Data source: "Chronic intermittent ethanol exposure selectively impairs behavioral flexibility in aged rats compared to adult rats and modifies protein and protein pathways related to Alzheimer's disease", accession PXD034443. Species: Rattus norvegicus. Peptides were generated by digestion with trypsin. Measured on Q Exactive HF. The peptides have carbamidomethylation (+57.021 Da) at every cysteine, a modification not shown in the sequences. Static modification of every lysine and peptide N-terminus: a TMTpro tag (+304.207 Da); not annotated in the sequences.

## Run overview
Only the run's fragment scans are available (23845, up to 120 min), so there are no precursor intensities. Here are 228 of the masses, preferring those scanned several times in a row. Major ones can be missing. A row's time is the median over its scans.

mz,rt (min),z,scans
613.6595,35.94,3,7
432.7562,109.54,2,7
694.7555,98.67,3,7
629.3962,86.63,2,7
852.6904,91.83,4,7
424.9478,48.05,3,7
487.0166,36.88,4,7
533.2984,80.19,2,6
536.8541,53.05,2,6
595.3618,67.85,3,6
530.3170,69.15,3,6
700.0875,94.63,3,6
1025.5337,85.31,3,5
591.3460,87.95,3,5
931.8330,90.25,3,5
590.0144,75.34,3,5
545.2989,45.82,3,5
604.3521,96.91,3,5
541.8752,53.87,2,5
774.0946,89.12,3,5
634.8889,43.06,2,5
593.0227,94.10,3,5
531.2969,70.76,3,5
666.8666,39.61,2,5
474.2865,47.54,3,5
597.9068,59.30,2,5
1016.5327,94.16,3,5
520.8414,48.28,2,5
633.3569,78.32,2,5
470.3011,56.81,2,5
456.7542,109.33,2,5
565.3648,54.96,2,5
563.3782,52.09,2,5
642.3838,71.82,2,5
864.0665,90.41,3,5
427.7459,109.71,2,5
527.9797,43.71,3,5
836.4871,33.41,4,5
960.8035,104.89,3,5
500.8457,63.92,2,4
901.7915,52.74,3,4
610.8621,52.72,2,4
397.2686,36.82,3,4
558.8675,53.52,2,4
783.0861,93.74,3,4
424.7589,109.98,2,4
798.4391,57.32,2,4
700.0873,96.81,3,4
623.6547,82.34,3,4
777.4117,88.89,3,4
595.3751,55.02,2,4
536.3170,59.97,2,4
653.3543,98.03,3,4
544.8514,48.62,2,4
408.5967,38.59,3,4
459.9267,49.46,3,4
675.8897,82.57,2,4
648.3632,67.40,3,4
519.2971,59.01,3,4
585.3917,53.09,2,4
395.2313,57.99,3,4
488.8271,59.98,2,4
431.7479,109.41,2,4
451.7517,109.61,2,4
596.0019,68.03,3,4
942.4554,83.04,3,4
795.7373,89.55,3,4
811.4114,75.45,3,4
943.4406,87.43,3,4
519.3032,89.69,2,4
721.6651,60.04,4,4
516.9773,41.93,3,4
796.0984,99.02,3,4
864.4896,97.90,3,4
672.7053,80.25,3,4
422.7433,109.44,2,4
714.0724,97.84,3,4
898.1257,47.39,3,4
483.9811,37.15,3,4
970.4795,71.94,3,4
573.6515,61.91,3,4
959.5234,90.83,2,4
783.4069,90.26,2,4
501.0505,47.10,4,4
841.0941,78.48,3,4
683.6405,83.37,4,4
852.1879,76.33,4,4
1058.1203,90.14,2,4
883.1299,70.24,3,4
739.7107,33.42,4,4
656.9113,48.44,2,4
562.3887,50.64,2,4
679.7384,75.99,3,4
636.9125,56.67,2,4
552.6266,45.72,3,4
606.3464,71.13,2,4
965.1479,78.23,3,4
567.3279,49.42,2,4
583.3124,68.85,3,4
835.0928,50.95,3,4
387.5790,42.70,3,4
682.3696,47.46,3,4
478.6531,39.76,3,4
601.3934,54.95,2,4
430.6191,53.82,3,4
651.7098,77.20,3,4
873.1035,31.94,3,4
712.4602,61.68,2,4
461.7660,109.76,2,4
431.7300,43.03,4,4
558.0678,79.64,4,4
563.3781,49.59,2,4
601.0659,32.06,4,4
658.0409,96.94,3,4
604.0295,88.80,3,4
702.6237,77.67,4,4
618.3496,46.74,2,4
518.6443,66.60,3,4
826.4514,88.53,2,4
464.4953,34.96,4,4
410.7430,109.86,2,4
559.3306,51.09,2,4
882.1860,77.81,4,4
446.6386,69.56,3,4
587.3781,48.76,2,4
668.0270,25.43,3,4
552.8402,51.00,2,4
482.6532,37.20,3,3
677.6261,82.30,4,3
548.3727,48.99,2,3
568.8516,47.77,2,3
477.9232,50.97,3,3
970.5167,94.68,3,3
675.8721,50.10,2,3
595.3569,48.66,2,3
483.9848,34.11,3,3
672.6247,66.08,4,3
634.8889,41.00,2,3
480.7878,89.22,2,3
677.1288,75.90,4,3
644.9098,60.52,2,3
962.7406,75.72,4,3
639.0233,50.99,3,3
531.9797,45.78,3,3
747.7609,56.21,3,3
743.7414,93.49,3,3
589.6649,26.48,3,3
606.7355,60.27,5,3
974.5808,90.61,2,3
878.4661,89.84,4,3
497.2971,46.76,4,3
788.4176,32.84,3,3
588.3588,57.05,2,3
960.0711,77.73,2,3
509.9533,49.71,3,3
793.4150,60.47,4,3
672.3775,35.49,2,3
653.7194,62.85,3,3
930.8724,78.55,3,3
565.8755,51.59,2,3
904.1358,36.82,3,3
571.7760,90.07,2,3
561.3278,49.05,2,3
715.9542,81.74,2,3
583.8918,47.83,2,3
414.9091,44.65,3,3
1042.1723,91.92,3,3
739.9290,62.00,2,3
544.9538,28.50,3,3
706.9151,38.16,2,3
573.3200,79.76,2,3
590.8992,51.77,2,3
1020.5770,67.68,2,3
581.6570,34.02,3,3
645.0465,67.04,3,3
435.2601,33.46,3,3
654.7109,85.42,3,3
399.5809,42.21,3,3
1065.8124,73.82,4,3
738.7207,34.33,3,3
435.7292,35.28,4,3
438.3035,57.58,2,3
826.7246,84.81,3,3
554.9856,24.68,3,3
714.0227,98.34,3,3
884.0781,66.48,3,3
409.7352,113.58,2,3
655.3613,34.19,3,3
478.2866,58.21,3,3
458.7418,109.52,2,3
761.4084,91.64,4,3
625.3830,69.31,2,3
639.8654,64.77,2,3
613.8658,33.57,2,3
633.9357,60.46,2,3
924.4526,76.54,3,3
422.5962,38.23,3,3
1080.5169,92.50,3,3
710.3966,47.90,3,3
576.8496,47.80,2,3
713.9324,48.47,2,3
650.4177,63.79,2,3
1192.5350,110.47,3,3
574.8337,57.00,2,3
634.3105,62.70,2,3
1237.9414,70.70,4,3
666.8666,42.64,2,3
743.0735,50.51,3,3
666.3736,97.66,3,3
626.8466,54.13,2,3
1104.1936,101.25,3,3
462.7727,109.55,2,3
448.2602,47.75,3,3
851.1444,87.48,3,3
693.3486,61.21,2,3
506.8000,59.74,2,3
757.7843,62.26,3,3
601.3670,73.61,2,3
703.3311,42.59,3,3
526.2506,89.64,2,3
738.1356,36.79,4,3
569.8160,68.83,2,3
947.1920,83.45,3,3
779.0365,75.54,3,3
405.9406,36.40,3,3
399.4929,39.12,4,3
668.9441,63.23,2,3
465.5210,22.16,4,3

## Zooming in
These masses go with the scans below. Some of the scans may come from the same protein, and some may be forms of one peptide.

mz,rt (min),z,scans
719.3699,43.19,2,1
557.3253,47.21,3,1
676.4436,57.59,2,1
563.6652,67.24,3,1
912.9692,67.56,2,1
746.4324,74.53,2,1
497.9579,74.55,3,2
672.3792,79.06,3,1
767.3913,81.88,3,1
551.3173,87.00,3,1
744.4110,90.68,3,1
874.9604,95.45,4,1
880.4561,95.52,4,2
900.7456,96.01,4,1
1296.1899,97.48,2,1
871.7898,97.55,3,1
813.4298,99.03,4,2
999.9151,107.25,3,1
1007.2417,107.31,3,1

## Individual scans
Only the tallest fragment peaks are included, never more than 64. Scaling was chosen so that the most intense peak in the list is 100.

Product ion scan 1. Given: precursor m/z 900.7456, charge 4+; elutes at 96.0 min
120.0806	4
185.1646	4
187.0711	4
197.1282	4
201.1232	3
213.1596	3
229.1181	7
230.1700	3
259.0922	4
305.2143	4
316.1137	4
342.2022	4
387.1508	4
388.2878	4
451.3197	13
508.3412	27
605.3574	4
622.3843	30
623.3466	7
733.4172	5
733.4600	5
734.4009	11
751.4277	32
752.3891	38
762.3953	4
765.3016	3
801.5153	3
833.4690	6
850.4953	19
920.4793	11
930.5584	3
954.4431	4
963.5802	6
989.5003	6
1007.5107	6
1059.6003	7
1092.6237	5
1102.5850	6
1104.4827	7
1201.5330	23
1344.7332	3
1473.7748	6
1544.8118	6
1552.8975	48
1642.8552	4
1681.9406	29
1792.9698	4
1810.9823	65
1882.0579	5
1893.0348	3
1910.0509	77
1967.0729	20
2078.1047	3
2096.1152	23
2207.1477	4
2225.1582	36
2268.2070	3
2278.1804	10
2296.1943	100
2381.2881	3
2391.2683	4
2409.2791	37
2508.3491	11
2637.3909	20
Sequences that fit:
1. NGFEPASLKEEVGEEAIVELVENGK	confident
From: Myosin-9 (Myh9, Q62812)
Fragment assignments: 120.0806: F immonium; 185.1646: internal IV-CO; 187.0711: internal GE; 201.1232: internal SL; 213.1596: internal IV; 229.1181: internal EV; 259.0922: internal EE; 305.2143: intact tag; 316.1137: internal GEE; 342.2022: internal IVE; 387.1508: internal GEEA; 451.3197: y1; 508.3412: y2; 605.3574: y3-NH3; 622.3843: y3; 623.3466: b3; 733.4172: y4-H2O; 734.4009: y4-NH3; 751.4277: y4; 752.3891: b4; 801.5153: internal PASLK; 833.4690: y5-NH3; 850.4953: y5; 920.4793: b6; 930.5584: internal PASLKE; 963.5802: y6; 989.5003: b7-H2O; 1007.5107: b7; 1092.6237: y7; 1102.5850: b8-H2O; 1552.8975: b9; 1681.9406: b10; 1792.9698: b11-H2O; 1810.9823: b11; 1882.0579: a12; 1893.0348: b12-NH3; 1910.0509: b12; 1967.0729: b13; 2078.1047: b14-H2O; 2096.1152: b14; 2207.1477: b15-H2O; 2225.1582: b15; 2268.2070: a16; 2278.1804: b16-H2O; 2296.1943: b16; 2381.2881: a17; 2391.2683: b17-H2O; 2409.2791: b17; 2508.3491: b18; 2637.3909: b19

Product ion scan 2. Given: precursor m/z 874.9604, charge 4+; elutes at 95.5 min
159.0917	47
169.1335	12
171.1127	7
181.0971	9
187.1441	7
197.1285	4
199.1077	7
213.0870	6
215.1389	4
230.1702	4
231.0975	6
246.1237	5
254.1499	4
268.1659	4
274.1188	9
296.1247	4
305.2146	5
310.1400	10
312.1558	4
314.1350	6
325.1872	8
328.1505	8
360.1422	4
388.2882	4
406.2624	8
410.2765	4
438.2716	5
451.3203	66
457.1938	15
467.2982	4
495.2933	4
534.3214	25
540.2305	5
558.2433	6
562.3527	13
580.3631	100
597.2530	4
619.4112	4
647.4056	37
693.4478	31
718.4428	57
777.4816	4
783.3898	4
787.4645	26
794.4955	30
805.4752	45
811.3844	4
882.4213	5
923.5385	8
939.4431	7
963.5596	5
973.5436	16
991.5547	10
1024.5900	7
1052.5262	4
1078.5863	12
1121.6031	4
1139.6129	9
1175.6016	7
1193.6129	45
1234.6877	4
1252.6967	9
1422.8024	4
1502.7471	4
Sequences that fit:
1. TQLASWSDPTEETGPVAGILDTETLEK	confident
From: Plectin (Plec, P30427)
Fragment assignments: 159.0917: W immonium; 169.1335: internal PV-CO; 171.1127: internal VA; 181.0971: internal PT-H2O; 187.1441: internal TL-CO; 197.1285: internal PV; 199.1077: internal PT; 213.0870: internal DP; 215.1389: internal TL; 231.0975: internal TE; 246.1237: internal SW-CO; 254.1499: internal GPV; 268.1659: internal PVA; 274.1188: internal SW; 296.1247: internal DPT-H2O; 305.2146: intact tag; 310.1400: internal PTE-H2O; 314.1350: internal DPT; 325.1872: internal GPVA; 328.1505: internal PTE; 360.1422: internal TEE; 406.2624: b1; 438.2716: internal PVAGI; 451.3203: y1; 457.1938: internal PTEE; 534.3214: b2; 558.2433: internal PTEET; 562.3527: y2-H2O; 580.3631: y2; 619.4112: a3; 647.4056: b3; 693.4478: y3; 718.4428: b4; 777.4816: a5; 787.4645: b5-H2O; 794.4955: y4; 805.4752: b5; 923.5385: y5; 963.5596: a6; 973.5436: b6-H2O; 991.5547: b6; 1024.5900: y6; 1078.5863: b7; 1121.6031: y7-H2O; 1139.6129: y7; 1175.6016: b8-H2O; 1193.6129: b8; 1234.6877: y8-H2O; 1252.6967: y8; 1422.8024: y10; 1502.7471: b11-H2O

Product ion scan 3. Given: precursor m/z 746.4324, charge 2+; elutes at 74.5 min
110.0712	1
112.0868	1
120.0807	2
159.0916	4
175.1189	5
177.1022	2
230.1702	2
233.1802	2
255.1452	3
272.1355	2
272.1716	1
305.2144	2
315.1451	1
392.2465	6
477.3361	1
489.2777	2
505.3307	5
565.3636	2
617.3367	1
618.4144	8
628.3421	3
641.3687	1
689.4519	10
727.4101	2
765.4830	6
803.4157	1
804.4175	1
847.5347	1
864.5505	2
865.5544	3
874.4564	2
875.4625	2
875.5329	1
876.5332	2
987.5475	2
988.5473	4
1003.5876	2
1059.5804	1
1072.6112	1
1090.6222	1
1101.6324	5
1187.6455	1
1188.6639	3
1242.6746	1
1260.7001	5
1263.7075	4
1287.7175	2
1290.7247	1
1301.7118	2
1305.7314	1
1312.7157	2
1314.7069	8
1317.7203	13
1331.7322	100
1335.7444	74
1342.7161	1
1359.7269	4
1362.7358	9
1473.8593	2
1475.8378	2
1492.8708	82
Sequences that fit:
1. SLLAWQSLNR	fairly confident
From: Plectin (Plec, P30427)
Fragment assignments: 112.0868: R-NH3 immonium; 159.0916: W immonium; 175.1189: y1; 272.1355: y2-NH3; 305.2144: intact tag; 392.2465: b1; 477.3361: a2; 489.2777: y4; 505.3307: b2; 617.3367: y5; 618.4144: b3; 689.4519: b4; 803.4157: y6; 847.5347: a5; 874.4564: y7; 875.5329: b5; 1003.5876: b6; 1072.6112: b7-H2O; 1090.6222: b7
Looks chimeric with: SILFVPTSAPR/2 at m/z 746.45, with 272.1716: y2; 628.3421: y6; 727.4101: y7; 765.4830: b4; 864.5505: b5

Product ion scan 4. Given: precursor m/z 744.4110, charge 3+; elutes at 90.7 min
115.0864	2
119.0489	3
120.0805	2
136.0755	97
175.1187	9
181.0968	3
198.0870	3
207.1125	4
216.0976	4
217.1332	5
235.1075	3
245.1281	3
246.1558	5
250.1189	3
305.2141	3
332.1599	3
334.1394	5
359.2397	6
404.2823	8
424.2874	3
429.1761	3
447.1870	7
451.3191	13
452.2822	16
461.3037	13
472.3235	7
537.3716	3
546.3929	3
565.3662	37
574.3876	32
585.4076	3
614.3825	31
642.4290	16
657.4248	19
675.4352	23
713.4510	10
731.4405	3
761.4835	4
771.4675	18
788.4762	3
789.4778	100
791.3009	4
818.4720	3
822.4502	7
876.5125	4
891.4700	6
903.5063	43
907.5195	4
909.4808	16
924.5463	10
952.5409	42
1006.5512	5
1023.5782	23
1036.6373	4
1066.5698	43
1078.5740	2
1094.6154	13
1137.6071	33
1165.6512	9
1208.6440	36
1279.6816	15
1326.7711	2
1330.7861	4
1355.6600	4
Sequences that fit:
1. VGLTNYAAAYCTGLLLAR	confident
From: Large ribosomal subunit protein uL18 (Rpl5, P09895)
Fragment assignments: 136.0755: Y immonium; 175.1187: y1; 198.0870: internal TN-H2O; 207.1125: internal YA-CO; 216.0976: internal TN; 235.1075: internal YA; 246.1558: y2; 305.2141: intact tag; 359.2397: y3; 404.2823: b1; 461.3037: b2; 472.3235: y4; 546.3929: a3; 574.3876: b3; 585.4076: y5; 642.4290: y6; 657.4248: b4-H2O; 675.4352: b4; 761.4835: a5; 771.4675: b5-H2O; 789.4778: b5; 903.5063: y8; 924.5463: a6; 952.5409: b6; 1006.5512: b7-NH3; 1023.5782: b7; 1066.5698: y9; 1094.6154: b8; 1137.6071: y10; 1165.6512: b9; 1208.6440: y11; 1279.6816: y12

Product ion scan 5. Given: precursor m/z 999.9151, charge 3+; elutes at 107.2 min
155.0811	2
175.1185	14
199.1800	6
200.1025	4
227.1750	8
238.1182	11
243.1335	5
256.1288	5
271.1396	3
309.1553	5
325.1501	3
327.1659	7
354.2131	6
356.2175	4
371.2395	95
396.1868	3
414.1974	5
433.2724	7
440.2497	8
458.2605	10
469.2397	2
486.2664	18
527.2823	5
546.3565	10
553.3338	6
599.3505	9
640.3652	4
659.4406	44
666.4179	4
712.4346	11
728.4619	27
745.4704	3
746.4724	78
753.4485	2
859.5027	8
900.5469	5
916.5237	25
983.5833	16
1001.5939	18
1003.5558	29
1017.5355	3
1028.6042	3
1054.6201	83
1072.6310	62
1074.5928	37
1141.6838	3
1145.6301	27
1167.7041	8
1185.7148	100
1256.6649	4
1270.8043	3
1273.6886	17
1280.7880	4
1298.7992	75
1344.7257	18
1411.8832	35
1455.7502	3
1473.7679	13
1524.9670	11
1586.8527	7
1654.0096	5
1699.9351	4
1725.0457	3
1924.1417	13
Sequences that fit:
1. QLLSPGTALILLEAQAASGFLLDPVR	confident
From: Plectin (Plec, P30427)
Fragment assignments: 155.0811: internal PG; 175.1185: y1; 199.1800: internal LL-CO; 200.1025: internal AQ; 227.1750: internal LL; 238.1182: internal PGT-H2O; 243.1335: internal LE; 256.1288: internal PGT; 271.1396: internal AQA; 327.1659: internal PGTA; 354.2131: y3-NH3; 356.2175: internal LLE; 371.2395: y3; 433.2724: b1; 440.2497: internal PGTAL; 469.2397: y4-NH3; 486.2664: y4; 546.3565: b2; 553.3338: internal PGTALI; 599.3505: y5; 659.4406: b3; 712.4346: y6; 728.4619: b4-H2O; 746.4724: b4; 859.5027: y7; 900.5469: b6; 916.5237: y8; 983.5833: b7-H2O; 1001.5939: b7; 1003.5558: y9; 1054.6201: b8-H2O; 1072.6310: b8; 1074.5928: y10; 1145.6301: y11; 1167.7041: b9-H2O; 1185.7148: b9; 1256.6649: y12-NH3; 1270.8043: a10; 1273.6886: y12; 1280.7880: b10-H2O; 1298.7992: b10; 1344.7257: y13; 1411.8832: b11; 1455.7502: y14-H2O; 1473.7679: y14; 1524.9670: b12; 1586.8527: y15; 1654.0096: b13; 1699.9351: y16; 1725.0457: b14; 1924.1417: b16

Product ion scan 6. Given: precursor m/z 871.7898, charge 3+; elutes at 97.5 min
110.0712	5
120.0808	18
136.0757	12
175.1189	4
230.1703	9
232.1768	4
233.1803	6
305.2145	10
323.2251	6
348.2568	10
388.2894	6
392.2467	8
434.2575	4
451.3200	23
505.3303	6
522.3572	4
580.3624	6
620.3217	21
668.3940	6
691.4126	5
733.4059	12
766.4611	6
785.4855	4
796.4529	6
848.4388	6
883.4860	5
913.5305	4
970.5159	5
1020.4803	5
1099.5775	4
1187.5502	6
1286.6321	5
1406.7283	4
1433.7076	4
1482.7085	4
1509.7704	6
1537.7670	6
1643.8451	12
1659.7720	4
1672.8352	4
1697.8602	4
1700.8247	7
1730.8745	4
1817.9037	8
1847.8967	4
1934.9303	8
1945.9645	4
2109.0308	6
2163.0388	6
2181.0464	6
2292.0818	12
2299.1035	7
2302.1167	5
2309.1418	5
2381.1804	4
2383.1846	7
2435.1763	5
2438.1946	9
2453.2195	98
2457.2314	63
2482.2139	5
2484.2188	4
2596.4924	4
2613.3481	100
Sequences that fit: none found

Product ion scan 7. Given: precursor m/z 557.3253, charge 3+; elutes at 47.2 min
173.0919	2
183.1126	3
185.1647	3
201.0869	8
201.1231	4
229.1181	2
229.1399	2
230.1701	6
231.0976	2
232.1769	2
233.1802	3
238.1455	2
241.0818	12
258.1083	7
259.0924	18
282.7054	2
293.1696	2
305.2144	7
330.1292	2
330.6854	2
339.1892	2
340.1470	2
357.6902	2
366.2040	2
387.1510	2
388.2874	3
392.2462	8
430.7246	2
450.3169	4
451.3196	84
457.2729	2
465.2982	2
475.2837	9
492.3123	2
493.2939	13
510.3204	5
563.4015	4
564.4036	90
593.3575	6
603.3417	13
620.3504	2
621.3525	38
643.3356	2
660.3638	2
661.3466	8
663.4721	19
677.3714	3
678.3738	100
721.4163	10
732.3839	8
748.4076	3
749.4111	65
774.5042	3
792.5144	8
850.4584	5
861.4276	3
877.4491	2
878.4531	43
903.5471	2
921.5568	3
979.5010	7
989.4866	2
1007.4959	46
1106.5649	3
Sequences that fit:
1. STQGAEEVLK	confident
From: Plectin (Plec, P30427)
Fragment assignments: 173.0919: internal AE-CO; 201.0869: internal AE; 201.1231: internal EV-CO; 229.1181: internal EV; 231.0976: internal EE-CO; 241.0818: internal EE-H2O; 258.1083: internal GAE; 259.0924: internal EE; 282.7054: y2^2+; 305.2144: intact tag; 330.1292: internal AEE; 387.1510: internal GAEE; 392.2462: b1; 451.3196: y1; 465.2982: a2; 475.2837: b2-H2O; 493.2939: b2; 564.4036: y2; 593.3575: a3; 603.3417: b3-H2O; 621.3525: b3; 660.3638: b4-H2O; 661.3466: b4-NH3; 663.4721: y3; 678.3738: b4; 721.4163: a5; 732.3839: b5-NH3; 749.4111: b5; 774.5042: y4-H2O; 792.5144: y4; 850.4584: a6; 861.4276: b6-NH3; 878.4531: b6; 903.5471: y5-H2O; 921.5568: y5; 979.5010: a7; 989.4866: b7-H2O; 1007.4959: b7; 1106.5649: b8

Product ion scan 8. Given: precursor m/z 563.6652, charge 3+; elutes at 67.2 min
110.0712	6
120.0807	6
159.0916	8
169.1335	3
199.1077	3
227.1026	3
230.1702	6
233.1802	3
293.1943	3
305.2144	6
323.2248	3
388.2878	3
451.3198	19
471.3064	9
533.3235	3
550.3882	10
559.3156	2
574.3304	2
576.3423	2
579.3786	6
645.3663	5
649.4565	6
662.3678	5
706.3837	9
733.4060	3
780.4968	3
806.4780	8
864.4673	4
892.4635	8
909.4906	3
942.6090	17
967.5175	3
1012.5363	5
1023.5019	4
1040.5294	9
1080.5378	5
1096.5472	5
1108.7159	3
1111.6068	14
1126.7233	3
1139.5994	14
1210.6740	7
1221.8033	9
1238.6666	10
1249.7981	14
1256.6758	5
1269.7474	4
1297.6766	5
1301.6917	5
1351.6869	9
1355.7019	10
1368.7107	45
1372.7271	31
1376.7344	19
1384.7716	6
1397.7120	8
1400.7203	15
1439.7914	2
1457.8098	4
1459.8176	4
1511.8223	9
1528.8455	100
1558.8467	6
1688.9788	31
Sequences that fit:
1. DRFWMVVK	confident
From: Mitochondrial amidoxime reducing component 2 (Mtarc2, O88994)
Fragment assignments: 120.0807: F immonium; 159.0916: W immonium; 305.2144: intact tag; 451.3198: y1; 550.3882: y2; 559.3156: b2-NH3; 576.3423: b2; 649.4565: y3; 706.3837: b3-NH3; 780.4968: y4; 892.4635: b4-NH3; 909.4906: b4; 1012.5363: a5; 1023.5019: b5-NH3; 1040.5294: b5; 1111.6068: a6; 1139.5994: b6; 1210.6740: a7; 1238.6666: b7; 1269.7474: y7; 1688.9788: p

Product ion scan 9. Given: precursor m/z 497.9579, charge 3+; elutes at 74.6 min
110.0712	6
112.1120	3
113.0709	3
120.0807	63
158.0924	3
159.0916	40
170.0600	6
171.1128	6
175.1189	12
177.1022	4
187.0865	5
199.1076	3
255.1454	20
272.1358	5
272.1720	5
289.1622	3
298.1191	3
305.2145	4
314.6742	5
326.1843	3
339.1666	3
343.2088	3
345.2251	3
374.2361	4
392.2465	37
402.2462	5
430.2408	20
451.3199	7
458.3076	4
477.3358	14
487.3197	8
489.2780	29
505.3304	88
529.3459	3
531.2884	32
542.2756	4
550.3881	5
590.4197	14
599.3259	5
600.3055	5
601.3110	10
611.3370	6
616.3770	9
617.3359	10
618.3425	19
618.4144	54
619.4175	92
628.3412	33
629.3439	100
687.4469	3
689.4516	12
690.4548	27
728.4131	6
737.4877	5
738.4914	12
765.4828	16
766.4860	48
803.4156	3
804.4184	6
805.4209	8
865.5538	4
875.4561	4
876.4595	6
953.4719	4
The same neutral mass as scan 3, in a different charge state and at about the same time. Shared peaks include scan 3's b1, b2, b3, b4, y1, y4, y5 and y6.
Sequences that fit:
1. SLLAWQSLNR	confident
From: Plectin (Plec, P30427)
Fragment assignments: 158.0924: y1-NH3; 159.0916: W immonium; 175.1189: y1; 272.1358: y2-NH3; 289.1622: y2; 305.2145: intact tag; 392.2465: b1; 402.2462: y3; 477.3358: a2; 487.3197: b2-H2O; 489.2780: y4; 505.3304: b2; 590.4197: a3; 599.3259: y5-H2O; 600.3055: y5-NH3; 617.3359: y5; 618.4144: b3; 689.4516: b4; 803.4156: y6

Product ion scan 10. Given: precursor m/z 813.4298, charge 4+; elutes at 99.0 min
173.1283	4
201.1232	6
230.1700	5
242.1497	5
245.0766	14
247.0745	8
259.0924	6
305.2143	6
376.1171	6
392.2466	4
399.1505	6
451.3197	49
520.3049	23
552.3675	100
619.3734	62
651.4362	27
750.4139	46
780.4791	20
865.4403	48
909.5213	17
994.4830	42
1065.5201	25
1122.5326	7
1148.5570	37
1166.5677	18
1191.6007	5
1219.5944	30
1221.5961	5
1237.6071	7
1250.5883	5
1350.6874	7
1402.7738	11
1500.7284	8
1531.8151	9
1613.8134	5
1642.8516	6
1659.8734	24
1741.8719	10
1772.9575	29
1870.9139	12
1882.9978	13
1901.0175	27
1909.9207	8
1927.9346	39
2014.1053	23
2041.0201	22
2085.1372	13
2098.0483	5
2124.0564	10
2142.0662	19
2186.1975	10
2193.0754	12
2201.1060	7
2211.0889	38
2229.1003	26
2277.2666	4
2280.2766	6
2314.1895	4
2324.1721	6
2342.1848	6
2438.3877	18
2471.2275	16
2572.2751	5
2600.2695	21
Sequences that fit:
1. SQVMDEATALQLQEGLTSIEEVTK with a sodium ion in place of a proton (+21.982 Da); the site is not settled	fairly confident
From: Plectin (Plec, P30427)
Fragment assignments: 173.1283: internal SI-CO; 201.1232: internal SI; 242.1497: internal LQ; 245.0766: internal DE; 247.0745: internal MD; 259.0924: internal EE; 305.2143: intact tag; 376.1171: internal MDE; 392.2466: b1; 451.3197: y1; 520.3049: b2; 552.3675: y2; 619.3734: b3; 651.4362: y3; 750.4139: b4; 780.4791: y4; 865.4403: b5; 909.5213: y5; 994.4830: b6; 1065.5201: b7; 1148.5570: b8-H2O; 1166.5677: b8; 1219.5944: b9-H2O; 1237.6071: b9; 1350.6874: b10; 1531.8151: y11; 1642.8516: y12-NH3; 1659.8734: y12; 1772.9575: y13; 1870.9139: b14; 1882.9978: y14-H2O; 1901.0175: y14; 1909.9207: b15-H2O; 1927.9346: b15; 2014.1053: y15; 2041.0201: b16; 2085.1372: y16; 2124.0564: b17-H2O; 2142.0662: b17; 2186.1975: y17; 2201.1060: a18; 2211.0889: b18-H2O; 2229.1003: b18; 2314.1895: a19; 2324.1721: b19-H2O; 2342.1848: b19; 2471.2275: b20; 2572.2751: a21; 2600.2695: b21

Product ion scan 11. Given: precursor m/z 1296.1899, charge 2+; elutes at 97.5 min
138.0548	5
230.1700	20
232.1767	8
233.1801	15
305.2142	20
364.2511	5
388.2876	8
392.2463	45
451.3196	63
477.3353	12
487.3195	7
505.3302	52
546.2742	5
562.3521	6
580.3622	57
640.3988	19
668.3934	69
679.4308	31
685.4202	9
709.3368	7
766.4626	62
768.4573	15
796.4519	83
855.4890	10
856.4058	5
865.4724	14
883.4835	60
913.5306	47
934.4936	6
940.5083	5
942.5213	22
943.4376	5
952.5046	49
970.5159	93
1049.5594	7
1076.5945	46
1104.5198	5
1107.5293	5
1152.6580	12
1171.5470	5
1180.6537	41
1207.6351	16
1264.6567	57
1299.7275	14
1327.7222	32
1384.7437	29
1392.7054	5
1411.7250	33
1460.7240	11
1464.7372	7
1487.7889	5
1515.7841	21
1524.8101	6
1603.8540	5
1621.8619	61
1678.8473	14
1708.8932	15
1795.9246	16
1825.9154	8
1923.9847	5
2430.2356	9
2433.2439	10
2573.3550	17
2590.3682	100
Sequences that fit:
1. SLYQSSPLFGMYFSVEK	fairly confident
2. SIYQSSPLFGMYFSVEK	doubtful
From: Mitochondrial amidoxime reducing component 2 (Mtarc2, O88994)
Fragment assignments (top candidate): 305.2142: intact tag; 364.2511: a1; 392.2463: b1; 451.3196: y1; 477.3353: a2; 487.3195: b2-H2O; 505.3302: b2; 546.2742: internal PLFGM; 562.3521: y2-H2O; 580.3622: y2; 640.3988: a3; 668.3934: b3; 679.4308: y3; 709.3368: internal PLFGMY; 766.4626: y4; 768.4573: a4; 796.4519: b4; 855.4890: a5; 865.4724: b5-H2O; 883.4835: b5; 913.5306: y5; 942.5213: a6; 952.5046: b6-H2O; 970.5159: b6; 1049.5594: b7-H2O; 1076.5945: y6; 1152.6580: a8; 1180.6537: b8; 1207.6351: y7; 1264.6567: y8; 1299.7275: a9; 1327.7222: b9; 1384.7437: b10; 1411.7250: y9; 1487.7889: a11; 1515.7841: b11; 1524.8101: y10; 1603.8540: y11-H2O; 1621.8619: y11; 1678.8473: b12; 1708.8932: y12; 1795.9246: y13; 1825.9154: b13; 1923.9847: y14

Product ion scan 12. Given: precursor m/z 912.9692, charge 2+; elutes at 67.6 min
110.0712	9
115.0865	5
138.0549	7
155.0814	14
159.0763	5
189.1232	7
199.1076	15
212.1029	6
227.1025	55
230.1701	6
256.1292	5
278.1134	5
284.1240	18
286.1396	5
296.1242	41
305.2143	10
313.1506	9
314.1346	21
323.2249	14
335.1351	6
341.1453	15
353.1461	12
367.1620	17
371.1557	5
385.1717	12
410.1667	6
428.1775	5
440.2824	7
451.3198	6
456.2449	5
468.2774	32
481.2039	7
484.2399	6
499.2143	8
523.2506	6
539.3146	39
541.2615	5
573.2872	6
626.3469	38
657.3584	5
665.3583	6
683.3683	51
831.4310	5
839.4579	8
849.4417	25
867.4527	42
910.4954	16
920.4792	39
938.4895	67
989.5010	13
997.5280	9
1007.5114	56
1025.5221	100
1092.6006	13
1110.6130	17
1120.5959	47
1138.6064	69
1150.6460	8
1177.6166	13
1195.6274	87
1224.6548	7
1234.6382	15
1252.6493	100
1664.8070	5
Sequences that fit:
1. YASGPSASLGGPESAVA	confident
From: Plectin (Plec, P30427)
Fragment assignments: 155.0814: internal GP; 159.0763: internal AS; 189.1232: y2; 199.1076: internal PE-CO; 212.1029: internal GGP; 227.1025: internal PE; 256.1292: internal PSA; 284.1240: internal GPE; 296.1242: internal PES-H2O; 305.2143: intact tag; 313.1506: internal ASGP; 314.1346: internal PES; 341.1453: internal GGPE; 371.1557: internal GPES; 385.1717: internal PESA; 440.2824: a1; 456.2449: internal PSASL; 468.2774: b1; 484.2399: internal PESAV; 539.3146: b2; 573.2872: y6; 626.3469: b3; 665.3583: b4-H2O; 683.3683: b4; 839.4579: a6; 849.4417: b6-H2O; 867.4527: b6; 910.4954: a7; 920.4792: b7-H2O; 938.4895: b7; 997.5280: a8; 1007.5114: b8-H2O; 1025.5221: b8; 1110.6130: a9; 1120.5959: b9-H2O; 1138.6064: b9; 1177.6166: b10-H2O; 1195.6274: b10; 1224.6548: a11; 1234.6382: b11-H2O; 1252.6493: b11

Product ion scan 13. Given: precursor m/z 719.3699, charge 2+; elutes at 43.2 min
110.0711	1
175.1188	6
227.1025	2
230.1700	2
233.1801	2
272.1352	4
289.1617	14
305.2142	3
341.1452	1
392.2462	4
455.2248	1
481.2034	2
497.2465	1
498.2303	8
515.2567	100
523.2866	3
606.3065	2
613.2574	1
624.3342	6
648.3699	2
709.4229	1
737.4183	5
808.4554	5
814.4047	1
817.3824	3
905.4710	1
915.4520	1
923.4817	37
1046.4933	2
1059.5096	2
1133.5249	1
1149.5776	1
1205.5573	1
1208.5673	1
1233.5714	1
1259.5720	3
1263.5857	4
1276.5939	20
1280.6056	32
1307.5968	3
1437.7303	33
Sequences that fit:
1. SMTLADPENR	confident
From: Beta-1-syntrophin (Sntb1, A6HRH8)
Fragment assignments: 175.1188: y1; 227.1025: internal PE; 272.1352: y2-NH3; 289.1617: y2; 305.2142: intact tag; 341.1452: internal PEN; 392.2462: b1; 497.2465: y4-H2O; 498.2303: y4-NH3; 515.2567: y4; 523.2866: b2; 613.2574: y5-NH3; 624.3342: b3; 709.4229: a4; 737.4183: b4; 808.4554: b5; 814.4047: y7; 905.4710: b6-H2O; 915.4520: y8; 923.4817: b6; 1046.4933: y9; 1149.5776: b8; 1437.7303: p

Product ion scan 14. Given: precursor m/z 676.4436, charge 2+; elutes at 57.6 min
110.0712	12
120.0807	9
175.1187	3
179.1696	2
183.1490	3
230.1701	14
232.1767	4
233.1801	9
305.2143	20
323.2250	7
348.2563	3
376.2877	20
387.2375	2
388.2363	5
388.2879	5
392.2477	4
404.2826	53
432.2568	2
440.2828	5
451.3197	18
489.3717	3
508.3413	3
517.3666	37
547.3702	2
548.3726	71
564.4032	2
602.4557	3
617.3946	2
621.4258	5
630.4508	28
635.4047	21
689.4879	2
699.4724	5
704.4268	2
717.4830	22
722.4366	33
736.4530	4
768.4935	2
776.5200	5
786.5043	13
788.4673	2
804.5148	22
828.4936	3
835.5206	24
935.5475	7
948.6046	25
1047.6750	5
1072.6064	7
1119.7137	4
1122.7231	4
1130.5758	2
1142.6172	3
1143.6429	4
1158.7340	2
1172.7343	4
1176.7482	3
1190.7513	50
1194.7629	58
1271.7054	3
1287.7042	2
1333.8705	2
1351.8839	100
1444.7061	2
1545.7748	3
Sequences that fit:
1. VILSSPK	fairly confident
2. VLISSPK	doubtful
From: Myb-binding protein 1A (Mybbp1a, O35821)
Fragment assignments (top candidate): 305.2143: intact tag; 376.2877: a1; 404.2826: b1; 451.3197: y1; 489.3717: a2; 517.3666: b2; 548.3726: y2; 602.4557: a3; 617.3946: y3-H2O; 630.4508: b3; 635.4047: y3; 689.4879: a4; 699.4724: b4-H2O; 704.4268: y4-H2O; 717.4830: b4; 722.4366: y4; 776.5200: a5; 786.5043: b5-H2O; 804.5148: b5; 835.5206: y5; 948.6046: y6; 1351.8839: p

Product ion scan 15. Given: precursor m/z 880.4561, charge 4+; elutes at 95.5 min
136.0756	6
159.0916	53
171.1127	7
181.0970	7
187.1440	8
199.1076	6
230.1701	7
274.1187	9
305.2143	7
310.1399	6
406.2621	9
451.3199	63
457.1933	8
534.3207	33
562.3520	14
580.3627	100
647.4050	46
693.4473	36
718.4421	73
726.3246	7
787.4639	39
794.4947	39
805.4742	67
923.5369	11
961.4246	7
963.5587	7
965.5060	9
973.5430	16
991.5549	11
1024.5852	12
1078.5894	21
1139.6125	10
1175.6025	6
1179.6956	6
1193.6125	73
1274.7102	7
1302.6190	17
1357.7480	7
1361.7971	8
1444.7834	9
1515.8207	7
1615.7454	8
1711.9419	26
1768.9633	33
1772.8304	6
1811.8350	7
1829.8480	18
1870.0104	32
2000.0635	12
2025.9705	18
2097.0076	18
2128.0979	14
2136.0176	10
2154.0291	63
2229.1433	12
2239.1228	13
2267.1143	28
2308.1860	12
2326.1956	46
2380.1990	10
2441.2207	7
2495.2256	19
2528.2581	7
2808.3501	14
Compared with scan 2, the neutral mass is about 21.98 Da heavier. Shared peaks include that scan's b8, y1, y2, y3, y4, y5, y6 and y7.
Sequences that fit:
1. TQLASWSDPTEETGPVAGILDTETLEK with a sodium ion in place of a proton (+21.982 Da) (unlocalised)	fairly confident
From: Plectin (Plec, P30427)
Fragment assignments: 159.0916: W immonium; 171.1127: internal VA; 181.0970: internal PT-H2O; 199.1076: internal PT; 274.1187: internal SW; 305.2143: intact tag; 406.2621: b1; 451.3199: y1; 534.3207: b2; 562.3520: y2-H2O; 580.3627: y2; 647.4050: b3; 693.4473: y3; 718.4421: b4; 787.4639: b5-H2O; 794.4947: y4; 805.4742: b5; 923.5369: y5; 963.5587: a6; 973.5430: b6-H2O; 991.5549: b6; 1024.5852: y6; 1078.5894: b7; 1139.6125: y7; 1175.6025: b8-H2O; 1193.6125: b8; 1772.8304: b13; 1811.8350: b14-H2O; 1829.8480: b14; 2025.9705: b16; 2097.0076: b17; 2128.0979: y17; 2136.0176: b18-H2O; 2154.0291: b18; 2229.1433: y18; 2239.1228: a19; 2267.1143: b19; 2308.1860: y19-H2O; 2326.1956: y19; 2380.1990: b20; 2441.2207: y20; 2495.2256: b21; 2528.2581: y21; 2808.3501: b24-H2O

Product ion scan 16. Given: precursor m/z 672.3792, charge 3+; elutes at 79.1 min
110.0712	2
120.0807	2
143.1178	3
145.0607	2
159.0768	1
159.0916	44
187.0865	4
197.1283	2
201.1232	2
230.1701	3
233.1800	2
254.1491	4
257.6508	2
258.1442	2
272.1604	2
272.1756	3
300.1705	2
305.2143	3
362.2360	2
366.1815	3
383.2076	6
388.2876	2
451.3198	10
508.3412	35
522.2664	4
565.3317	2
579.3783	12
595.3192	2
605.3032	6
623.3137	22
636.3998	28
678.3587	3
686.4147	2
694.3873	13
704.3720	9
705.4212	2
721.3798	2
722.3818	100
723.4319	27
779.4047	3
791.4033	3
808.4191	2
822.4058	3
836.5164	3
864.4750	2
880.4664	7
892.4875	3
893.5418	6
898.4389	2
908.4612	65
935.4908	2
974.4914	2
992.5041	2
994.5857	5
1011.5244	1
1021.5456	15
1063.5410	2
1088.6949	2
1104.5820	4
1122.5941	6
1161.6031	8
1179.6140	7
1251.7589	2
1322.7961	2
Sequences that fit:
1. GCTVWLTGLSGAGK	confident
From: Bifunctional 3'-phosphoadenosine 5'-phosphosulfate synthase 1 (Papss1, A0A0G2K0L0)
Fragment assignments: 145.0607: internal SG; 159.0768: internal TG; 159.0916: W immonium; 201.1232: internal TV; 254.1491: internal LTG-H2O; 258.1442: internal GLS; 272.1604: internal LTG; 272.1756: internal WL-CO; 300.1705: internal WL; 305.2143: intact tag; 362.2360: b1; 451.3198: y1; 508.3412: y2; 522.2664: b2; 579.3783: y3; 595.3192: a3; 605.3032: b3-H2O; 623.3137: b3; 636.3998: y4; 694.3873: a4; 704.3720: b4-H2O; 705.4212: y5-H2O; 722.3818: b4; 723.4319: y5; 836.5164: y6; 880.4664: a5; 893.5418: y7; 908.4612: b5; 994.5857: y8; 1021.5456: b6; 1104.5820: b7-H2O; 1122.5941: b7; 1161.6031: b8-H2O; 1179.6140: b8

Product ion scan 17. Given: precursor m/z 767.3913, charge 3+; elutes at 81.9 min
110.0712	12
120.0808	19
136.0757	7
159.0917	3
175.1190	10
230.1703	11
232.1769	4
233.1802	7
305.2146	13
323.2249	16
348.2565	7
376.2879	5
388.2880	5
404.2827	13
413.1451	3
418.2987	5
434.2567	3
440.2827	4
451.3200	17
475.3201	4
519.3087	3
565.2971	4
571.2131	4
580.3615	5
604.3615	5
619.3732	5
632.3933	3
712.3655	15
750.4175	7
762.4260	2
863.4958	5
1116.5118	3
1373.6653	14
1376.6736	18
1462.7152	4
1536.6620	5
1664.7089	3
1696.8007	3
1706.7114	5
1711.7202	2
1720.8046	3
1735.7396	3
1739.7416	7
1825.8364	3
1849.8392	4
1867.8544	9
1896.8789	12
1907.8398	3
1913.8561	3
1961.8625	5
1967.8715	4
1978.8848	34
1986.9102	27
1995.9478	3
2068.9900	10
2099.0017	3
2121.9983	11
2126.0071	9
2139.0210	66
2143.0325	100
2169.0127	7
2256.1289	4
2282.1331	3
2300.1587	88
Sequences that fit:
1. VAEFTTNLMEEEEK + a sodium ion in place of a proton (+21.982 Da) (site open)	tentative
From: a variant or close relative of Myosin-9 (Myh9, Q62812), if the peptide is right
Fragment assignments: 120.0808: F immonium; 305.2146: intact tag; 376.2879: a1; 404.2827: b1; 451.3200: y1; 475.3201: b2; 580.3615: y2; 604.3615: b3; 1462.7152: b10; 1696.8007: y11; 1720.8046: b12; 1825.8364: y12; 1849.8392: b13; 1896.8789: y13; 2300.1587: p

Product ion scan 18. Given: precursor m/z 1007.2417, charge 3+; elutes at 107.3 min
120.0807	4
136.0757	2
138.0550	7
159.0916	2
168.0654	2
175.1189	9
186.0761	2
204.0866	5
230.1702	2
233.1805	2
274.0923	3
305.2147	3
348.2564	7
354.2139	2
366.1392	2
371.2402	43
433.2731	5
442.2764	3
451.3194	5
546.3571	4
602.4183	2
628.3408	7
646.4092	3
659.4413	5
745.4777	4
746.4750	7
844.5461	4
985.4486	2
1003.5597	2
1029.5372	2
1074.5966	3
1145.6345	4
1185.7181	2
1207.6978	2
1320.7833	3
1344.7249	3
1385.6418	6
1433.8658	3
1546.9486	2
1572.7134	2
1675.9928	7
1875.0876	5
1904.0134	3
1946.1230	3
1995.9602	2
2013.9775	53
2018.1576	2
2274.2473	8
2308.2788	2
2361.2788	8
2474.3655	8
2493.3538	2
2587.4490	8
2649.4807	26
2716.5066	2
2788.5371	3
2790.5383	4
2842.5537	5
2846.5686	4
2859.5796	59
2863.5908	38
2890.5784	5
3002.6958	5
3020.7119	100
Sequences that fit: unidentified

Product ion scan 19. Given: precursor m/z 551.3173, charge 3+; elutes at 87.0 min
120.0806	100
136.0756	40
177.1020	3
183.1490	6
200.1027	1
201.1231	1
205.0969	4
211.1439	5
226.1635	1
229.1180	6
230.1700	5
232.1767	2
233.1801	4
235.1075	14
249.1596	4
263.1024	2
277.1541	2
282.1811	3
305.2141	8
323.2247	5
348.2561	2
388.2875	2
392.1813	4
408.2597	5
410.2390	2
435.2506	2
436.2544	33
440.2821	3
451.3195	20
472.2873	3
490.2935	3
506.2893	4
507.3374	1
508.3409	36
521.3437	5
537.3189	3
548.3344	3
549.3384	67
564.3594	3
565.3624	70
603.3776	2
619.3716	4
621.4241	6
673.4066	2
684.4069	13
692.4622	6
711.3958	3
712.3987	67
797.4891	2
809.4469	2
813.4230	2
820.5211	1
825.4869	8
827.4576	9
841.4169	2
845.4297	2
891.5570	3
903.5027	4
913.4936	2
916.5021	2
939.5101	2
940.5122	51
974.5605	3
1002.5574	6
Sequences that fit:
1. MLYLDFGGK	confident
From: Beta-1-syntrophin (Sntb1, A6HRH8)
Fragment assignments: 120.0806: F immonium; 136.0756: Y immonium; 177.1020: internal FG-CO; 201.1231: internal LD-CO; 205.0969: internal FG; 226.1635: y1^2+; 229.1180: internal LD; 235.1075: internal DF-CO; 249.1596: internal LY-CO; 263.1024: internal DF; 277.1541: internal LY; 305.2141: intact tag; 392.1813: internal YLD; 408.2597: a1; 436.2544: b1; 451.3195: y1; 508.3409: y2; 521.3437: a2; 548.3344: y3-NH3; 549.3384: b2; 565.3624: y3; 684.4069: a3; 712.3987: b3; 797.4891: a4; 809.4469: y5-H2O; 825.4869: b4; 827.4576: y5; 940.5122: b5

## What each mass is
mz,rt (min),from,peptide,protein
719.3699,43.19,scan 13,SMTLADPENR,Sntb1
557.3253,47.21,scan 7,STQGAEEVLK,Plec
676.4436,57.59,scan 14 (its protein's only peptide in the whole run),VILSSPK,Mybbp1a (rests on one peptide)
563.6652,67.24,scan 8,DRFWMVVK,Mtarc2
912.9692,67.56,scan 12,YASGPSASLGGPESAVA,Plec
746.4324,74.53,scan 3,SLLAWQSLNR,Plec
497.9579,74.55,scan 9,SLLAWQSLNR,Plec
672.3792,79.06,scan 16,GCTVWLTGLSGAGK,Papss1
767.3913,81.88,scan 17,"VAEFTTNLMEEEEK and a sodium ion in place of a proton (+21.982 Da), position not fixed by the fragments (only a guess)","a variant or close relative of Myh9, if the peptide is right"
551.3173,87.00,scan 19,MLYLDFGGK,Sntb1
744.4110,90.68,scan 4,VGLTNYAAAYCTGLLLAR,Rpl5
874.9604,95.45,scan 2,TQLASWSDPTEETGPVAGILDTETLEK,Plec
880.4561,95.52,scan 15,TQLASWSDPTEETGPVAGILDTETLEK with a sodium ion in place of a proton (+21.982 Da); the site is not settled,Plec
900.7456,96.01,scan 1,NGFEPASLKEEVGEEAIVELVENGK,Myh9
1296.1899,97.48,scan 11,SLYQSSPLFGMYFSVEK,Mtarc2
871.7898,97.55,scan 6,not assigned,-
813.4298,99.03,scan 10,"SQVMDEATALQLQEGLTSIEEVTK, carrying a sodium ion in place of a proton (+21.982 Da) at an undetermined site",Plec
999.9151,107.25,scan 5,QLLSPGTALILLEAQAASGFLLDPVR,Plec
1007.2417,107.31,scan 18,not assigned,-

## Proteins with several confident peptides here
- Scans 2, 3, 5, 7, 9, 10, 12 and 15: 6 peptides of Plectin (Plec, P30427). These scans cover residues 1032-1041, 1237-1246, 2859-2884, 4040-4063, 4405-4431 and 4671-4687 of its 4687 residues.
- Scans 8 and 11: 2 peptides of Mitochondrial amidoxime reducing component 2 (Mtarc2, O88994). These scans cover residues 90-97 and 307-323 of its 338 residues.
- Scans 13 and 19: 2 peptides of Beta-1-syntrophin (Sntb1, A6HRH8). These scans cover residues 255-264 and 497-505 of its 539 residues.